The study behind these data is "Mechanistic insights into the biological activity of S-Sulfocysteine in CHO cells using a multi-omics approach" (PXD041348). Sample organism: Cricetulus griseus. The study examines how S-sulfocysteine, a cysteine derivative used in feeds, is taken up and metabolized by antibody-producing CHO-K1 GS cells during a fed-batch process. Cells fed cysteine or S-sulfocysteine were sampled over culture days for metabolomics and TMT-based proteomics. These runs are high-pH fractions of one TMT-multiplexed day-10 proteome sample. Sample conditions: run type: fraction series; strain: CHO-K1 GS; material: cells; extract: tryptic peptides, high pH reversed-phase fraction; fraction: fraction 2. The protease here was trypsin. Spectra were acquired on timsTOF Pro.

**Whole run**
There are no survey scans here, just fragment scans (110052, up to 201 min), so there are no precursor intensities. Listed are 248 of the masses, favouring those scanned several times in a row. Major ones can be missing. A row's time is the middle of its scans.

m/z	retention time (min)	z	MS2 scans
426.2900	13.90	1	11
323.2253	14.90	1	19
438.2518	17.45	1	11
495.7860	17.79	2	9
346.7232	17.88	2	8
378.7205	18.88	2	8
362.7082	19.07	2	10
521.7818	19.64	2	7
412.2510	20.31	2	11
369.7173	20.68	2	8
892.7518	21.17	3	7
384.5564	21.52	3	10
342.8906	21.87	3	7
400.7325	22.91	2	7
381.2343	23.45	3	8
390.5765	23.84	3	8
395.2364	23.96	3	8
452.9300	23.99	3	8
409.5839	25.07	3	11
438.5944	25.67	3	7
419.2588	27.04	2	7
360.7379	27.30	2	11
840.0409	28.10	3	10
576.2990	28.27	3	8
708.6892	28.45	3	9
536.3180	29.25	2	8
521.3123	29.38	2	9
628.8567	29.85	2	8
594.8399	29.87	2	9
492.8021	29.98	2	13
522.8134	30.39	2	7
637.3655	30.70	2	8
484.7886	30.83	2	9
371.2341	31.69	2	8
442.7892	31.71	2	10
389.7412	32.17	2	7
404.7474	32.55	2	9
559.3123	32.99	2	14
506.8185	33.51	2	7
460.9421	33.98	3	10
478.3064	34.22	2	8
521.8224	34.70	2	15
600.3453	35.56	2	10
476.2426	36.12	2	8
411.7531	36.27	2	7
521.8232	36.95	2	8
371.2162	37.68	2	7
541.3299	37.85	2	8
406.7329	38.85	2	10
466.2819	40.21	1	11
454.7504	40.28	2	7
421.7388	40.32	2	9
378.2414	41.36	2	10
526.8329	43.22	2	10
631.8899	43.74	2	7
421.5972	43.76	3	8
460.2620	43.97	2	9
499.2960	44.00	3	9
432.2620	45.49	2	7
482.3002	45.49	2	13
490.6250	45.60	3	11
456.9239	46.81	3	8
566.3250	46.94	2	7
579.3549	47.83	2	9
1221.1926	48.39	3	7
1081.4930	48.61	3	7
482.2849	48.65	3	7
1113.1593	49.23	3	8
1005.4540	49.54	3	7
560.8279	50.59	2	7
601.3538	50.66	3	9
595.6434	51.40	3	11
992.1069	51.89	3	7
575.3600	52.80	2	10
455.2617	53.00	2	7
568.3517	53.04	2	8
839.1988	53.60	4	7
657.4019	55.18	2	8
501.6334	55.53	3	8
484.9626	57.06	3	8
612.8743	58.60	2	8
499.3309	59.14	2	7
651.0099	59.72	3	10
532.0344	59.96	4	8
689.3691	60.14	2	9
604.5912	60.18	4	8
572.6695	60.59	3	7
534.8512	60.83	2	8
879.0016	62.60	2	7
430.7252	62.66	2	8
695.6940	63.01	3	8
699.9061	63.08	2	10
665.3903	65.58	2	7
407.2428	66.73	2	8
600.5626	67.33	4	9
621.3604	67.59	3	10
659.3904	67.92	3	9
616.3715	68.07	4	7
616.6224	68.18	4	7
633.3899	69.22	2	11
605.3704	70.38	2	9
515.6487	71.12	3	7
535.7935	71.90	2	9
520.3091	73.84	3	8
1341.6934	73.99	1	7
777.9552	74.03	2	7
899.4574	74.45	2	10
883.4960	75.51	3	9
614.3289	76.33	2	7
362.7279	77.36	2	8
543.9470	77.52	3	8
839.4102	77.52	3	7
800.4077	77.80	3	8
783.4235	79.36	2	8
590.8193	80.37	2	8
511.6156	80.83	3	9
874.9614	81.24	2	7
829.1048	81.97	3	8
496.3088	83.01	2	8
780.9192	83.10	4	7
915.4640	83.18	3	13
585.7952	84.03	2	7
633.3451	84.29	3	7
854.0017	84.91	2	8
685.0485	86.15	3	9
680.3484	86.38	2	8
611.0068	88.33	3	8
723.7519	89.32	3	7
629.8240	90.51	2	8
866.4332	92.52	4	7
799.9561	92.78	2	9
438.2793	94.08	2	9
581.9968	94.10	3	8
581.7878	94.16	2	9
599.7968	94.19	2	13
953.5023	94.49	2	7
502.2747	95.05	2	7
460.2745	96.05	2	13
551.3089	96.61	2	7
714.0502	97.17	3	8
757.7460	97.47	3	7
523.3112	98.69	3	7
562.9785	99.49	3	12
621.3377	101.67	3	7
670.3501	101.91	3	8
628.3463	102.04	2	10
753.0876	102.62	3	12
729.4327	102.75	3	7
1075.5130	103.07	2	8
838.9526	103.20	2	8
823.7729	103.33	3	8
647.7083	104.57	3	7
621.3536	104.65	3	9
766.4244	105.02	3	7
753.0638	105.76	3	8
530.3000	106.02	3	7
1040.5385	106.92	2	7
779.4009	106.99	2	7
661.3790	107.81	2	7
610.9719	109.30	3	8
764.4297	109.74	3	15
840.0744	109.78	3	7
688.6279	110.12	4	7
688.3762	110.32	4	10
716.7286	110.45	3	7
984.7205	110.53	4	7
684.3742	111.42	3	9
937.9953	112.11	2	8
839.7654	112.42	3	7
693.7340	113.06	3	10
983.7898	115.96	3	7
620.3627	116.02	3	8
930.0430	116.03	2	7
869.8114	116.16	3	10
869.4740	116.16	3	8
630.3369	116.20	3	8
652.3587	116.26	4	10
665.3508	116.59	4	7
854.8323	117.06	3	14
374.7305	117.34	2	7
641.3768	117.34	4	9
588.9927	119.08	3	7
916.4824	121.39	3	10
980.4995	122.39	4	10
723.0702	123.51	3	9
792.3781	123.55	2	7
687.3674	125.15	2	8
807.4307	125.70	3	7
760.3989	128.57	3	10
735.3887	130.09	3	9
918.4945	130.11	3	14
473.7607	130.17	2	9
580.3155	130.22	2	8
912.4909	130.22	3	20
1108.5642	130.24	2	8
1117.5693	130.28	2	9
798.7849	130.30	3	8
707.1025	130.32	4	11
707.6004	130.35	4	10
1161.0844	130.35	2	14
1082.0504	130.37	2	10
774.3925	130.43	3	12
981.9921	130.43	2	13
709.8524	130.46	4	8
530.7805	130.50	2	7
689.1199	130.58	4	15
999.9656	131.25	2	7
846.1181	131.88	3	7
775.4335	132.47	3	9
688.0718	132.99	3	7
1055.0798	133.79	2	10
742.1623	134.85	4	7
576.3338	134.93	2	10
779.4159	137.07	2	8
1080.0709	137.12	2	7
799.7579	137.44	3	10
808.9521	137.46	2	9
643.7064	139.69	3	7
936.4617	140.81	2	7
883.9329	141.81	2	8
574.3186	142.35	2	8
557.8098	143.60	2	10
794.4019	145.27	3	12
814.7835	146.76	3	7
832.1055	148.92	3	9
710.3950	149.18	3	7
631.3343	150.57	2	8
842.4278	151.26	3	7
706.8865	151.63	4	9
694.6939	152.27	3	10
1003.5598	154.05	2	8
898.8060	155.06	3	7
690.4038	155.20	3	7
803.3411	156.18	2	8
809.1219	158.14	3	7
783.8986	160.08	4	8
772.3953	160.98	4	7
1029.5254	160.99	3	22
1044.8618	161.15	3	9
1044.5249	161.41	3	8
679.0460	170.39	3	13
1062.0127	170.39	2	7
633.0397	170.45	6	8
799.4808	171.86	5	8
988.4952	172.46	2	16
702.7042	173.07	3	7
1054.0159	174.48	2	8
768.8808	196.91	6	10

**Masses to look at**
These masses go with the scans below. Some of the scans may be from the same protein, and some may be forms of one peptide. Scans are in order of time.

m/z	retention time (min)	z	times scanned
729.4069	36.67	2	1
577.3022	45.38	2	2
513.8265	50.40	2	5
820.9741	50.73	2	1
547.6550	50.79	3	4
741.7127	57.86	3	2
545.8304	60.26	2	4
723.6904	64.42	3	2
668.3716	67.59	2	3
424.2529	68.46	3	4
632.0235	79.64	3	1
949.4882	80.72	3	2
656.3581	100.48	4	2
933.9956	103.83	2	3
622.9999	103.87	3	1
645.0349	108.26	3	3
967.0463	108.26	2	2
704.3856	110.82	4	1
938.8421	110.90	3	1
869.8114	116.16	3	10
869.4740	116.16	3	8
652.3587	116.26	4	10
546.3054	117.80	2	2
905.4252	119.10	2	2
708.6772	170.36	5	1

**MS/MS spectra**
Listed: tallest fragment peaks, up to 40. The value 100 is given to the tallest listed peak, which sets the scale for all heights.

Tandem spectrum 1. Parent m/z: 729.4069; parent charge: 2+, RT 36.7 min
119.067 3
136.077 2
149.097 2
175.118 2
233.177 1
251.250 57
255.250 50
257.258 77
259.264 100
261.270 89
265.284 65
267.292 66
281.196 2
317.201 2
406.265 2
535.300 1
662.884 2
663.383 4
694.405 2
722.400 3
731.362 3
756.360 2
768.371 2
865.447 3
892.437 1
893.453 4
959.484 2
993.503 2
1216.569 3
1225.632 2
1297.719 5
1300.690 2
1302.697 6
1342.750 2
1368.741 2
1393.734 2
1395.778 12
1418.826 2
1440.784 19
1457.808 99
What each peak is:
mz,ion
694.405,y3 +EK(tmtpro)N
406.265,b1 +(tmtpro)-T
535.300,b2 +E
893.453,b5 +TQE
663.383,b6++ +K(tmtpro)
1457.808,p
Call: (tmtpro)-TETQEK(tmtpro)N 70%
Source protein: Thymosin beta-4 (A0A8C2LMX6), if the peptide is right

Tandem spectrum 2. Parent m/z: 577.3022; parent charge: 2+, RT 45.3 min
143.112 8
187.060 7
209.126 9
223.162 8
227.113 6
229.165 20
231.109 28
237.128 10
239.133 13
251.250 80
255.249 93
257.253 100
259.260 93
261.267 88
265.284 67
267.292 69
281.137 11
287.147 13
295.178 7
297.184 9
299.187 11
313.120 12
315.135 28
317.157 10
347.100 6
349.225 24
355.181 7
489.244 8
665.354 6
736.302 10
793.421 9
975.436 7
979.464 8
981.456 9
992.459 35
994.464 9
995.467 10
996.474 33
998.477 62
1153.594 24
What each peak is:
mz,ion
489.244,y5
736.302,y7 +SC(cam)
665.354,b3 +(tmtpro)-LSC(cam)
793.421,b5 +AG
1153.594,p
Call: (tmtpro)-LSC(cam)AGADR 45%
Source protein: 60S ribosomal protein L10-like (LOC113837457, A0A9J7GMM9), if the peptide is right

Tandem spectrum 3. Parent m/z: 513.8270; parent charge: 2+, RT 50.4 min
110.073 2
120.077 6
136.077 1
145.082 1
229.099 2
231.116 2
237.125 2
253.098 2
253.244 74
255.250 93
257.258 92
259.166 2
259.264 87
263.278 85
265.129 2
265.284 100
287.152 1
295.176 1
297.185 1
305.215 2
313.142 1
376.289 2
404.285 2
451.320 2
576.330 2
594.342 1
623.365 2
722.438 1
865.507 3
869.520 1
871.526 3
What each peak is: none
Call: not identified

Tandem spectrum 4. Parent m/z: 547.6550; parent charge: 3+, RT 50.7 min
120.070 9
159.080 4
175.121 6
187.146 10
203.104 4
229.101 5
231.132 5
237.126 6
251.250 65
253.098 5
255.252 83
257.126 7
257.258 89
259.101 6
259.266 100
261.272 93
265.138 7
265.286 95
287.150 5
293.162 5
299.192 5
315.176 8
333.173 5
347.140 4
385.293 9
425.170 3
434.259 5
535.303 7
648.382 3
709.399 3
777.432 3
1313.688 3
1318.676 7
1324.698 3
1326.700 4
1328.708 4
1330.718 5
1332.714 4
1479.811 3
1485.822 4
What each peak is:
mz,ion
175.121,y1 +R
434.259,b1 +(tmtpro)-E
535.303,b2 +T
648.382,b3 +I
777.432,b4 +E
Call: (tmtpro)-ETIEQEK(tmtpro)R 90%
Source protein: a variant or close relative of Thymosin beta-4 (A0A8C2LMX6)

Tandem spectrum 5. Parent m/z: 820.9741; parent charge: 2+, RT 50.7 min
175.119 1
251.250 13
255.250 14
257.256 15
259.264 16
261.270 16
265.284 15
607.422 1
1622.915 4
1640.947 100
What each peak is:
mz,ion
175.119,y1 +R
607.422,y2 +K(tmtpro)
1640.947,p
Call: (tmtpro)-ETIEQEK(tmtpro)R 90%
Source protein: a variant or close relative of Thymosin beta-4 (A0A8C2LMX6)

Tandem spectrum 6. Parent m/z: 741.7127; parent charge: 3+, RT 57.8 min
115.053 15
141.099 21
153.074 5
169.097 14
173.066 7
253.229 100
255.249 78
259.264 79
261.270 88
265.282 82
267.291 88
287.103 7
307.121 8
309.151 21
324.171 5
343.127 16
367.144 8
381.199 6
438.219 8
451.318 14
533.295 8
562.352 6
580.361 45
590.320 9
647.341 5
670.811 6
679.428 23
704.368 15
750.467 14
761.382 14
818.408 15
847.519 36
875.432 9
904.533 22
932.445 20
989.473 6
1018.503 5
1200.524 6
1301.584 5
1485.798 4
What each peak is:
mz,ion
451.318,y1 +K(tmtpro)
580.361,y2 +E
679.428,y3 +V
750.467,y4 +A
847.519,y5 +P
904.533,y6 +G
533.295,b4
590.320,b5 +G
647.341,b6 +G
704.368,b7 +G
761.382,b8 +G
818.408,b9 +G
875.432,b10 +G
932.445,b11 +G
989.473,b12 +G
562.352,y2-H2O
1200.524,b15-H2O
1301.584,b16-H2O
Call: (tmtpro)-GGGGGGGGGGGGGGDTGPAVEK(tmtpro) 99%
Source protein: Mannosyltransferase (Alg9, A0A8C2MBQ4)

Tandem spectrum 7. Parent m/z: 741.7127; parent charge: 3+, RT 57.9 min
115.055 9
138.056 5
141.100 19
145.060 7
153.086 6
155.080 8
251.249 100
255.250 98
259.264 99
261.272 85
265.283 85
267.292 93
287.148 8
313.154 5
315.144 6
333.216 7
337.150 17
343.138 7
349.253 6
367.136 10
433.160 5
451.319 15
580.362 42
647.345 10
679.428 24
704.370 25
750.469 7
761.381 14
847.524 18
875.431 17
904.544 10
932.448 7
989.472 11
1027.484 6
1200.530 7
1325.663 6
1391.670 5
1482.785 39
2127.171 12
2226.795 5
Same precursor as scan 6 and at about the same time. Shared peaks include that scan's b11, b12, y1, y2, y3, y4, y5 and y6.
What each peak is:
mz,ion
451.319,y1 +K(tmtpro)
580.362,y2 +E
679.428,y3 +V
750.469,y4 +A
847.524,y5 +P
904.544,y6 +G
647.345,b6
704.370,b7 +G
761.381,b8 +G
875.431,b10 +GG
932.448,b11 +G
989.472,b12 +G
1200.530,b15-H2O
Call: (tmtpro)-GGGGGGGGGGGGGGDTGPAVEK(tmtpro) 99%
Source protein: Mannosyltransferase (Alg9, A0A8C2MBQ4)

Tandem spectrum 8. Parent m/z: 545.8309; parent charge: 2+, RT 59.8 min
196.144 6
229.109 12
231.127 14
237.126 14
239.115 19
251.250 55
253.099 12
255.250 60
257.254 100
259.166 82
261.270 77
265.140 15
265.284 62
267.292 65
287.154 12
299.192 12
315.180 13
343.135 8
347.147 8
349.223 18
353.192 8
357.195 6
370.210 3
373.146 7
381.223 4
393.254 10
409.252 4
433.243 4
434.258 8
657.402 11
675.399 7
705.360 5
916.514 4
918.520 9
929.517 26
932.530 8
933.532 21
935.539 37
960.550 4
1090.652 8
What each peak is: none
Call: no reliable match

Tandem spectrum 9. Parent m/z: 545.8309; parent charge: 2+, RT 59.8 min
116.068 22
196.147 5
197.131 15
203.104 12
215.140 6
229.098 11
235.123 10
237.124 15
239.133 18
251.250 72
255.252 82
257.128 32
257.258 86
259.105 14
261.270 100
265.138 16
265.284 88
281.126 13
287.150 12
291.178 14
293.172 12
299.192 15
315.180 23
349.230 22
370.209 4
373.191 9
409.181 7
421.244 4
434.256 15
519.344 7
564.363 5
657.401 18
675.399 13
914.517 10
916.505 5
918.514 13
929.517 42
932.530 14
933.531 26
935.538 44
What each peak is: none
Call: no confident match

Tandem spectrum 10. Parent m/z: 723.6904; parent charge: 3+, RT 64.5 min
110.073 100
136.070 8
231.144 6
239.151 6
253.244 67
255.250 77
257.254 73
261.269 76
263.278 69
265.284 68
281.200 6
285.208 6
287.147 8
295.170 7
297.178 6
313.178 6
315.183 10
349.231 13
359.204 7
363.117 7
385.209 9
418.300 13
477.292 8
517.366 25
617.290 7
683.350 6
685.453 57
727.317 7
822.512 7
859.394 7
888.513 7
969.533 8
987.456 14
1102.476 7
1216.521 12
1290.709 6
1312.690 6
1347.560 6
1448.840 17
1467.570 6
What each peak is:
mz,ion
359.204,y3 +PSR
617.290,y5 +EE
859.394,y7 +NQ
987.456,y8 +Q
1102.476,y9 +D
1216.521,y10 +N
1347.560,y11 +M
418.300,b1 +(tmtpro)-I
517.366,b2 +V
685.453,b4 +PA
822.512,b5 +H
110.073,H immonium
Call: (tmtpro)-IVPAHMNDQNQEEPSR 99%
Source protein: Mannosyltransferase (Alg9, A0A8C2MBQ4)

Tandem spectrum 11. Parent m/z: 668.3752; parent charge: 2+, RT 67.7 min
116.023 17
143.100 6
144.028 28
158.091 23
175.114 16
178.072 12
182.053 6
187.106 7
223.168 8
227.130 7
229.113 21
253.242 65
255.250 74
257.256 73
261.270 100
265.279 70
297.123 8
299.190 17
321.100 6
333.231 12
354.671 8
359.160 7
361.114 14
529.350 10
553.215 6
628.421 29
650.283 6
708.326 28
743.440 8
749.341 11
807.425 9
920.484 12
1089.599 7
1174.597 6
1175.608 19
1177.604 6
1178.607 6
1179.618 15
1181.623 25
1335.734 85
What each peak is:
mz,ion
529.350,y5
628.421,y6 +V
743.440,y7 +D
708.326,b3 +(tmtpro)-C(cam)QD
920.484,b5 +VI
158.091,y1-NH3
1335.734,p
Call: (tmtpro)-C(cam)QDVIVAAR 90%
Source protein: Centromere/kinetochore protein zw10 homolog (Zw10, G3ILM5)

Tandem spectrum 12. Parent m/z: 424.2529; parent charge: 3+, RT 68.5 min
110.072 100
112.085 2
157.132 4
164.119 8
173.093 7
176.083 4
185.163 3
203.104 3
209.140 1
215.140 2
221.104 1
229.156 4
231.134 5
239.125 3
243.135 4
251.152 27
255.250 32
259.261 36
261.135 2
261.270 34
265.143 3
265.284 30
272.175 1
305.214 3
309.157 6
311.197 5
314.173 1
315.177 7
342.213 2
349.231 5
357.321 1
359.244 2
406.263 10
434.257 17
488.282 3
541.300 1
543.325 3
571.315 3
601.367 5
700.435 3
What each peak is:
mz,ion
359.244,y3 +ALR
488.282,y4 +E
601.367,y5 +I
700.435,y6 +V
434.257,b1 +(tmtpro)-E
571.315,b2 +H
342.213,y3-NH3
406.263,a1
543.325,a2
314.173,int. IEA
110.072,H immonium
305.214,intact tag
Call: (tmtpro)-EHVIEALR 99%
Source protein: 60S ribosomal protein L10-like (LOC113837457, A0A9J7GMM9)

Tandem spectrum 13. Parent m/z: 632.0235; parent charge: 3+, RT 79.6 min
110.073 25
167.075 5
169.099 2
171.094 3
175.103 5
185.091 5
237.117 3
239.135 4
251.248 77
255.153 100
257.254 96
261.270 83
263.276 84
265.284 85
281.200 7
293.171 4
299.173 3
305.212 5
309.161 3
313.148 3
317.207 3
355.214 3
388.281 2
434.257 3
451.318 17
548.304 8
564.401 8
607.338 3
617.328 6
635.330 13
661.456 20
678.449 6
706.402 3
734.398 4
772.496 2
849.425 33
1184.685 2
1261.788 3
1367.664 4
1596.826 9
What each peak is:
mz,ion
451.318,y1 +K(tmtpro)
564.401,y2 +I
661.456,y3 +P
434.257,b1 +(tmtpro)-E
548.304,b2 +N
635.330,b3 +S
734.398,b4 +V
849.425,b5 +D
607.338,a3
706.402,a4
305.212,intact tag
Call: (tmtpro)-ENSVDPASQPIK(tmtpro) as its M+1 isotope 99%
Source protein: Suppressor of IKBKE 1 (Sike1, A0A061IM01)

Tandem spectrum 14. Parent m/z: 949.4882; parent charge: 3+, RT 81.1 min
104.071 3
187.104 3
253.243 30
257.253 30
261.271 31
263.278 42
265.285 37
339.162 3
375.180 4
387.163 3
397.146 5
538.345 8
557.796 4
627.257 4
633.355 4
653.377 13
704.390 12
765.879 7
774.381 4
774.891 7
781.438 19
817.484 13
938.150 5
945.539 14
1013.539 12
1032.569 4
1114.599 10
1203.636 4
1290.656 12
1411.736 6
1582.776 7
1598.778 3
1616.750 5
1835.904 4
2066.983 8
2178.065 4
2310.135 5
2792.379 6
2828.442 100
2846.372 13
What each peak is: none
Call: none found

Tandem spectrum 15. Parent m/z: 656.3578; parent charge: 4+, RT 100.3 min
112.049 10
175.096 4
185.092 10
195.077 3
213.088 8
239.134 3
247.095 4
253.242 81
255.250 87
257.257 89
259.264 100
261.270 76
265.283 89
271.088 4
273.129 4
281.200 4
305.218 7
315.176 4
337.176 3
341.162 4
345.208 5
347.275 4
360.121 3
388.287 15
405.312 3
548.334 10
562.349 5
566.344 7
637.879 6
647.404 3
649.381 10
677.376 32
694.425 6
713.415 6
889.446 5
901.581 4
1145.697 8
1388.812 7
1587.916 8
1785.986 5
What each peak is:
mz,ion
566.344,y2 +DK(tmtpro)
713.415,y3 +F
1145.697,y4 +K(tmtpro)
637.879,y5++ +E
694.425,y6++ +I
1587.916,y8 +AE
677.376,b3 +(ac)-SDK(tmtpro)
548.334,y2-H2O
649.381,a3
Call: (ac)-SDK(tmtpro)PNM(ox)AEIEK(tmtpro)FDK(tmtpro) 90%
Source protein: a variant or close relative of Thymosin beta-4 (A0A8C2LMX6)

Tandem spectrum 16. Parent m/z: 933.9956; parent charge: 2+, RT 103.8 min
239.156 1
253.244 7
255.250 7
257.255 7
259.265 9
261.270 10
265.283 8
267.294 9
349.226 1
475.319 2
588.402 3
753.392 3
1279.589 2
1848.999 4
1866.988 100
What each peak is:
mz,ion
753.392,y7
1279.589,y12
475.319,b2 +(tmtpro)-AV
588.402,b3 +L
1866.988,p
Call: (tmtpro)-AVLPEGQDVTSGFSR 60%
Source protein: tRNA (guanine(37)-N1)-methyltransferase (Trmt5, A0A8C2QKM2), if the peptide is right

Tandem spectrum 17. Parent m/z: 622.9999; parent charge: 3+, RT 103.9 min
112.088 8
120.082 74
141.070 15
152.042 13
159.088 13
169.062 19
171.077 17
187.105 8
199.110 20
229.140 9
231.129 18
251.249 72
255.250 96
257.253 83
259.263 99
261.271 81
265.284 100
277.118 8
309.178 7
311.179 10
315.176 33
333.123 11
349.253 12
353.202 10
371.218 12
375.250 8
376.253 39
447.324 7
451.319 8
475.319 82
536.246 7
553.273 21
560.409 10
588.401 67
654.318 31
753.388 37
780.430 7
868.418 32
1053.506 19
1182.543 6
What each peak is:
mz,ion
553.273,y5
654.318,y6 +T
753.388,y7 +V
868.418,y8 +D
1053.506,y10 +GQ
1182.543,y11 +E
376.253,b1 +(tmtpro)-A
475.319,b2 +V
588.401,b3 +L
536.246,y5-NH3
447.324,a2
560.409,a3
112.088,R-NH3 immonium
120.082,F immonium
Call: (tmtpro)-AVLPEGQDVTSGFSR 99%
Source protein: tRNA (guanine(37)-N1)-methyltransferase (Trmt5, A0A8C2QKM2)

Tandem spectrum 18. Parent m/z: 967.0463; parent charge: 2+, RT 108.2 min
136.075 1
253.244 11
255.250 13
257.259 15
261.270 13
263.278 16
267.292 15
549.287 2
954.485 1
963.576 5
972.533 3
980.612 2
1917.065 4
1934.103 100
What each peak is:
mz,ion
980.612,y6
963.576,y6-NH3
136.075,Y immonium
Call: (tmtpro)-YQEEVPVYVAK(tmtpro) 60%
Source protein: Centromere/kinetochore protein zw10 homolog (Zw10, G3ILM5), if the peptide is right

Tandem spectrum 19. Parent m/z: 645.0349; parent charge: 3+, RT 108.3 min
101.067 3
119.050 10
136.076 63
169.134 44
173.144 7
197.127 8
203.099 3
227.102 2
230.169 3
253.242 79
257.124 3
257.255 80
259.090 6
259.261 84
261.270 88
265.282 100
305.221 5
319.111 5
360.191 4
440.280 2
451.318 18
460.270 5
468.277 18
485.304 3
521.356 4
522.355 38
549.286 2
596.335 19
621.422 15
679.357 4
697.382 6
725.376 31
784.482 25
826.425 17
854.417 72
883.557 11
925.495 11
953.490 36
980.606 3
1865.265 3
What each peak is:
mz,ion
451.318,y1 +K(tmtpro)
522.355,y2 +A
621.422,y3 +V
784.482,y4 +Y
883.557,y5 +V
980.606,y6 +P
468.277,b1 +(tmtpro)-Y
596.335,b2 +Q
725.376,b3 +E
854.417,b4 +E
953.490,b5 +V
440.280,a1
697.382,a3
826.425,a4
925.495,a5
360.191,int. PVY
136.076,Y immonium
Call: (tmtpro)-YQEEVPVYVAK(tmtpro) 99%
Source protein: Centromere/kinetochore protein zw10 homolog (Zw10, G3ILM5)

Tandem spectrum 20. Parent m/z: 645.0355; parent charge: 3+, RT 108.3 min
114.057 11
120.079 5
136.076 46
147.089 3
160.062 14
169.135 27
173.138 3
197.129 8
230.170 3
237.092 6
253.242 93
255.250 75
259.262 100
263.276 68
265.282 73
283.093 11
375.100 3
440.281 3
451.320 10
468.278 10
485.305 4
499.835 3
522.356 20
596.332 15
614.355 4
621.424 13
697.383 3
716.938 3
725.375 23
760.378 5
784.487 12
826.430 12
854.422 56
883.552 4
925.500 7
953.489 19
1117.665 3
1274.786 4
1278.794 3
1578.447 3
Same precursor as scan 19 and at about the same time. Shared peaks include that scan's b3, b4, b5, y1, y2, y3, y4 and y5.
What each peak is:
mz,ion
451.320,y1 +K(tmtpro)
522.356,y2 +A
621.424,y3 +V
784.487,y4 +Y
883.552,y5 +V
468.278,b1 +(tmtpro)-Y
596.332,b2 +Q
725.375,b3 +E
854.422,b4 +E
953.489,b5 +V
440.281,a1
697.383,a3
826.430,a4
136.076,Y immonium
Call: (tmtpro)-YQEEVPVYVAK(tmtpro) 99%
Source protein: Centromere/kinetochore protein zw10 homolog (Zw10, G3ILM5)

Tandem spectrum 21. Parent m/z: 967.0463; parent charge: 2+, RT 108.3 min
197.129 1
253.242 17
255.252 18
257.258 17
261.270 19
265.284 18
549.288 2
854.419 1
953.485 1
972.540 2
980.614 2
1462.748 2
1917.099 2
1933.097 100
The same neutral mass as scan 19, in a different charge state and at about the same time. The peaks in common include scan 19's b4, b5 and y6.
What each peak is:
mz,ion
980.614,y6
854.419,b4
953.485,b5 +V
1933.097,p
Call: (tmtpro)-YQEEVPVYVAK(tmtpro) 60%
Source protein: Centromere/kinetochore protein zw10 homolog (Zw10, G3ILM5), if the peptide is right

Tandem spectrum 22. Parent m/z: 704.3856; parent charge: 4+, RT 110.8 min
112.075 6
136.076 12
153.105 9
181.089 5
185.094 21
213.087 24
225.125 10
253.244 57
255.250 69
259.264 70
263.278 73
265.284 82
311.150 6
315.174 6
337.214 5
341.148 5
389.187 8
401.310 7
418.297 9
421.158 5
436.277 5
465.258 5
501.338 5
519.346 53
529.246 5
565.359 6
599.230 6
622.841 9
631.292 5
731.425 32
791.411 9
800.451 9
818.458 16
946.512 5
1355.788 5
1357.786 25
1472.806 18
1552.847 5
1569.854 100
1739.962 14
What each peak is:
mz,ion
565.359,y2 +NK(tmtpro)
622.841,y8++
1357.786,y9 +L
1472.806,y10 +D
1569.854,y11 +P
1739.962,y13 +AV
418.297,b1 +(tmtpro)-I
519.346,b2 +T
731.425,b4 +PD
818.458,b5 +S
946.512,b6 +Q
501.338,b2-H2O
800.451,b5-H2O
Call: (tmtpro)-ITPDSQEAVPDLPRPDVDNK(tmtpro) 99%
Source protein: Centromere/kinetochore protein zw10 homolog (Zw10, G3ILM5)

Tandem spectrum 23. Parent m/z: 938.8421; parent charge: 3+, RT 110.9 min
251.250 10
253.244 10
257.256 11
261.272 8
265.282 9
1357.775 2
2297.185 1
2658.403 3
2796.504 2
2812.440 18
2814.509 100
What each peak is:
mz,ion
1357.775,y9
2814.509,p
Call: (tmtpro)-ITPDSQEAVPDLPRPDVDNK(tmtpro) 60%
Source protein: Centromere/kinetochore protein zw10 homolog (Zw10, G3ILM5), if the peptide is right

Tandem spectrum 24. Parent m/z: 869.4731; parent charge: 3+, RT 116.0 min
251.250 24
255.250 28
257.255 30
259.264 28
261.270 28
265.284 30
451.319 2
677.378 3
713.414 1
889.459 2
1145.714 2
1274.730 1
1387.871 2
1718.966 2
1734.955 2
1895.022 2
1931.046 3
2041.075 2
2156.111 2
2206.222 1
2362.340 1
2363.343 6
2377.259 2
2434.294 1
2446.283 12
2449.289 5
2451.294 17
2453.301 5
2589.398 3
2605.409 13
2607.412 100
Against scan 15, this peptide measures about 16.00 Da lighter. The peaks in common include scan 15's b3, y3 and y4.
What each peak is:
mz,ion
451.319,y1 +K(tmtpro)
713.414,y3 +FD
1145.714,y4 +K(tmtpro)
1718.966,y9
2362.340,y12 +K(tmtpro)PN
677.378,b3 +(ac)-SDK(tmtpro)
2041.075,b12
2156.111,b13 +D
Call: (ac)-SDK(tmtpro)PNMAEIEK(tmtpro)FDK(tmtpro) 90%
Source protein: a variant or close relative of Thymosin beta-4 (A0A8C2LMX6)

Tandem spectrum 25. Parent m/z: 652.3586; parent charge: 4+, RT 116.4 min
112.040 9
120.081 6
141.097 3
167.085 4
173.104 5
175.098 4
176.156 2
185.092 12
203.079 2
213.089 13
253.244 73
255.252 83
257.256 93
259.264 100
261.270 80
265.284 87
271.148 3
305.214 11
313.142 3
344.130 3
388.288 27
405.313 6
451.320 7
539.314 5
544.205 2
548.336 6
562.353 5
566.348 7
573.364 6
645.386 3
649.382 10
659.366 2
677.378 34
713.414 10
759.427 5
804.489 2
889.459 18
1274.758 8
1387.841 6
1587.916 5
The same neutral mass as scan 24, at another charge and at about the same time. The peaks in common include scan 24's b3, y1 and y3.
What each peak is:
mz,ion
451.320,y1 +K(tmtpro)
566.348,y2 +D
713.414,y3 +F
573.364,y4++ +K(tmtpro)
1274.758,y5 +E
1387.841,y6 +I
1587.916,y8 +AE
677.378,b3 +(ac)-SDK(tmtpro)
548.336,y2-H2O
659.366,b3-H2O
649.382,a3
120.081,F immonium
305.214,intact tag
Call: (ac)-SDK(tmtpro)PNMAEIEK(tmtpro)FDK(tmtpro) 90%
Source protein: a variant or close relative of Thymosin beta-4 (A0A8C2LMX6)

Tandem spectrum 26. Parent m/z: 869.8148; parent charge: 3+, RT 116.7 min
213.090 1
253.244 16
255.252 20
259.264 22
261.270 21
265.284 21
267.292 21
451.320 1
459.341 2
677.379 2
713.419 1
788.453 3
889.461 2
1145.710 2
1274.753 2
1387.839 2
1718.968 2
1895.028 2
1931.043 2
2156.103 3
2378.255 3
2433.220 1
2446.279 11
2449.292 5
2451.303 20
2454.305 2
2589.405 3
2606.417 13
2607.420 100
What each peak is:
mz,ion
451.320,y1 +K(tmtpro)
713.419,y3 +FD
1145.710,y4 +K(tmtpro)
1274.753,y5 +E
1387.839,y6 +I
1718.968,y9 +MAE
1931.043,y11 +PD
788.453,y12+++ +K(tmtpro)
677.379,b3 +(ac)-SDK(tmtpro)
889.461,b5 +PD
1895.028,b11
2607.420,p
Call: (ac)-SDK(tmtpro)PDMAEIEK(tmtpro)FDK(tmtpro) 90%
Source protein: Thymosin beta-4 (A0A8C2LMX6)

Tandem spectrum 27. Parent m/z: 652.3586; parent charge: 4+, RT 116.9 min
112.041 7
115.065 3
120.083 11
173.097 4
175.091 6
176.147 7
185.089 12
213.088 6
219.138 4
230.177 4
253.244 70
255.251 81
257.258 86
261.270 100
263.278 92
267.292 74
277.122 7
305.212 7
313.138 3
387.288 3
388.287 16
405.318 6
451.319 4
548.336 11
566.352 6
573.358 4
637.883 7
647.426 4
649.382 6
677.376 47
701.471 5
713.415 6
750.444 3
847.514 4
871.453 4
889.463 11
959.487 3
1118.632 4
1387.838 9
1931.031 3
Same precursor as scan 25 and at about the same time. Recurring here: scan 25's b3, y1, y2, y3, y4++ and y6.
What each peak is:
mz,ion
451.319,y1 +K(tmtpro)
566.352,y2 +D
713.415,y3 +F
573.358,y4++ +K(tmtpro)
637.883,y5++ +E
1387.838,y6 +I
677.376,b3 +(ac)-SDK(tmtpro)
548.336,y2-H2O
871.453,b5-NH3
649.382,a3
120.083,F immonium
305.212,intact tag
Call: (ac)-SDK(tmtpro)PNMAEIEK(tmtpro)FDK(tmtpro) 90%
Source protein: a variant or close relative of Thymosin beta-4 (A0A8C2LMX6)

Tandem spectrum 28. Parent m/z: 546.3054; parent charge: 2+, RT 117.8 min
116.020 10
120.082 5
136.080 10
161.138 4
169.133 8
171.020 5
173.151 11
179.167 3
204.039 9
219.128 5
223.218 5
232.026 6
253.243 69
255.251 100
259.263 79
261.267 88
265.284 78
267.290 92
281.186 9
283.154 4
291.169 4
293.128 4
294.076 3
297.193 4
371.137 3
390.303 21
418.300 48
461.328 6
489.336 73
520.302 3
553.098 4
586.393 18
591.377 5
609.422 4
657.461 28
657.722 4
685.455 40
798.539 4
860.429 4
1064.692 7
What each peak is:
mz,ion
294.076,y2 +C(cam)D
418.300,b1 +(tmtpro)-L
489.336,b2 +A
586.393,b3 +P
685.455,b4 +V
798.539,b5 +L
390.303,a1
657.461,a4
Call: (tmtpro)-LAPVLC(cam)D 98%
Source protein: Centromere/kinetochore protein zw10 homolog (Zw10, G3ILM5)

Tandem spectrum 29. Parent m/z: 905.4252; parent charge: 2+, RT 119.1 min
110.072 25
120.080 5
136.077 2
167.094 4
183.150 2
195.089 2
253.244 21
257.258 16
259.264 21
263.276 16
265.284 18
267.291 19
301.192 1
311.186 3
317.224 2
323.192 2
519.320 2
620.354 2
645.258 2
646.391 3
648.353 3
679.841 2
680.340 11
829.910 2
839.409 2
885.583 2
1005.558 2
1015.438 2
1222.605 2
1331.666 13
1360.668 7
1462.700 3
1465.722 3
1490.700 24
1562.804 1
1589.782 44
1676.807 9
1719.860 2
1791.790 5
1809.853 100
What each peak is:
mz,ion
645.258,y6
1015.438,y9 +PLC(cam)
519.320,b2 +(tmtpro)-VD
648.353,b3 +E
1005.558,b6 +FPL
1222.605,b8 +C(cam)G
680.340,b9++ +H
1490.700,b10 +M
1589.782,b11 +V
1676.807,b12 +S
829.910,b12-H2O++
620.354,a3
1809.853,p
110.072,H immonium
120.080,F immonium
Call: (tmtpro)-VDEFPLC(cam)GHMVSD 99%
Source protein: 60S ribosomal protein L10-like (LOC113837457, A0A9J7GMM9)

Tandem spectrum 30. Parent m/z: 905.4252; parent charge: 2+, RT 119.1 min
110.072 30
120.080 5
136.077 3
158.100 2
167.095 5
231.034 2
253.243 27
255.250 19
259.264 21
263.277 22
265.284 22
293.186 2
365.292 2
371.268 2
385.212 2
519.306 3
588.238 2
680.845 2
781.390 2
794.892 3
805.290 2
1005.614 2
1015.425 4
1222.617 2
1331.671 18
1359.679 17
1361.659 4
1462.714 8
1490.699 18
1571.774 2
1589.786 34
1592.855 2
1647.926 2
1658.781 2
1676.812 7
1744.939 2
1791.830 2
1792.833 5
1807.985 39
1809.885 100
The same precursor as scan 29 and at about the same time. The peaks in common include that scan's b8, b10, b11, b12 and y9.
What each peak is:
mz,ion
588.238,y5
805.290,y7 +C(cam)G
1015.425,y9 +PL
519.306,b2 +(tmtpro)-VD
1222.617,b8
1359.679,b9 +H
1490.699,b10 +M
1589.786,b11 +V
1676.812,b12 +S
1571.774,b11-H2O
1658.781,b12-H2O
1331.671,a9
1462.714,a10
110.072,H immonium
120.080,F immonium
Call: (tmtpro)-VDEFPLC(cam)GHMVSD 99%
Source protein: 60S ribosomal protein L10-like (LOC113837457, A0A9J7GMM9)

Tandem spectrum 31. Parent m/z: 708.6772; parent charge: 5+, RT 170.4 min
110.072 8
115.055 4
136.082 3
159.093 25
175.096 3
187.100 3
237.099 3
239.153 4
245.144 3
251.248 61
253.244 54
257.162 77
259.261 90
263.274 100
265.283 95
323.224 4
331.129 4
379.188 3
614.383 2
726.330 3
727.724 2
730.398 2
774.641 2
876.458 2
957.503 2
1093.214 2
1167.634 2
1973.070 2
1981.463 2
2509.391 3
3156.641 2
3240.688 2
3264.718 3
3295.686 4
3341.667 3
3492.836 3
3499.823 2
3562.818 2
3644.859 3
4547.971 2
What each peak is: none
Call: no peptide assigned

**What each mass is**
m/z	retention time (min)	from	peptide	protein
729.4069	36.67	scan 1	(tmtpro)-TETQEK(tmtpro)N (uncertain)	Thymosin beta-4 (A0A8C2LMX6), if the peptide is right
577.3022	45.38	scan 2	(tmtpro)-LSC(cam)AGADR (only a guess)	60S ribosomal protein L10-like (A0A9J7GMM9), if the peptide is right
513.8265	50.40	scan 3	unknown	-
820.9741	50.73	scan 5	(tmtpro)-ETIEQEK(tmtpro)R	a variant or close relative of Thymosin beta-4 (A0A8C2LMX6)
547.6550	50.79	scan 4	(tmtpro)-ETIEQEK(tmtpro)R	a variant or close relative of Thymosin beta-4 (A0A8C2LMX6)
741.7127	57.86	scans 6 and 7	(tmtpro)-GGGGGGGGGGGGGGDTGPAVEK(tmtpro)	Alg9
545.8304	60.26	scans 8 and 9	unknown	-
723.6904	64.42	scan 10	(tmtpro)-IVPAHMNDQNQEEPSR	Alg9
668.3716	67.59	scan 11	(tmtpro)-C(cam)QDVIVAAR	Zw10
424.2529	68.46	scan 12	(tmtpro)-EHVIEALR	60S ribosomal protein L10-like (A0A9J7GMM9)
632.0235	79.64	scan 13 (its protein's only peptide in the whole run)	(tmtpro)-ENSVDPASQPIK(tmtpro) as its M+1 isotope	Sike1 (rests on one peptide)
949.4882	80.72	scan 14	unknown	-
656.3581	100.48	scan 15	(ac)-SDK(tmtpro)PNM(ox)AEIEK(tmtpro)FDK(tmtpro)	a variant or close relative of Thymosin beta-4 (A0A8C2LMX6)
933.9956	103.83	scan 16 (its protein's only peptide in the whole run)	(tmtpro)-AVLPEGQDVTSGFSR (uncertain)	Trmt5, if the peptide is right (rests on one peptide)
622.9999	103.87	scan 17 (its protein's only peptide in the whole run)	(tmtpro)-AVLPEGQDVTSGFSR	Trmt5 (rests on one peptide)
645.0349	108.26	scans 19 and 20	(tmtpro)-YQEEVPVYVAK(tmtpro)	Zw10
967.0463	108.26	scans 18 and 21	(tmtpro)-YQEEVPVYVAK(tmtpro) (uncertain)	Zw10, if the peptide is right
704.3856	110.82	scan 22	(tmtpro)-ITPDSQEAVPDLPRPDVDNK(tmtpro)	Zw10
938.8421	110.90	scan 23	(tmtpro)-ITPDSQEAVPDLPRPDVDNK(tmtpro) (uncertain)	Zw10, if the peptide is right
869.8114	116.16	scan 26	(ac)-SDK(tmtpro)PDMAEIEK(tmtpro)FDK(tmtpro)	Thymosin beta-4 (A0A8C2LMX6)
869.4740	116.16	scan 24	(ac)-SDK(tmtpro)PNMAEIEK(tmtpro)FDK(tmtpro)	a variant or close relative of Thymosin beta-4 (A0A8C2LMX6)
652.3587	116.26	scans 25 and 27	(ac)-SDK(tmtpro)PNMAEIEK(tmtpro)FDK(tmtpro)	a variant or close relative of Thymosin beta-4 (A0A8C2LMX6)
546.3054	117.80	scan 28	(tmtpro)-LAPVLC(cam)D	Zw10
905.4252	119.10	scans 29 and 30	(tmtpro)-VDEFPLC(cam)GHMVSD	60S ribosomal protein L10-like (A0A9J7GMM9)
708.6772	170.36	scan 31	unknown	-

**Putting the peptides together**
- Scans 4, 5, 15, 24, 25, 26 and 27: 3 peptides of Thymosin beta-4 (A0A8C2LMX6) or of its close relatives. Scan 1 may belong here too.
- Scans 6, 7 and 10: 2 peptides of Mannosyltransferase (Alg9, A0A8C2MBQ4). These scans cover residues 12-33 and 517-532 of its 628 residues.
- Scans 11, 19, 20, 22 and 28: 4 peptides of Centromere/kinetochore protein zw10 homolog (Zw10, G3ILM5). These scans cover residues 404-412, 425-444, 563-569 and 709-719 of its 779 residues. Scans 18, 21 and 23 may belong here too.
- Scans 12, 29 and 30: 2 peptides of 60S ribosomal protein L10-like (LOC113837457, A0A9J7GMM9). These scans cover residues 60-72 and 163-170 of its 231 residues. Scan 2 may belong here too.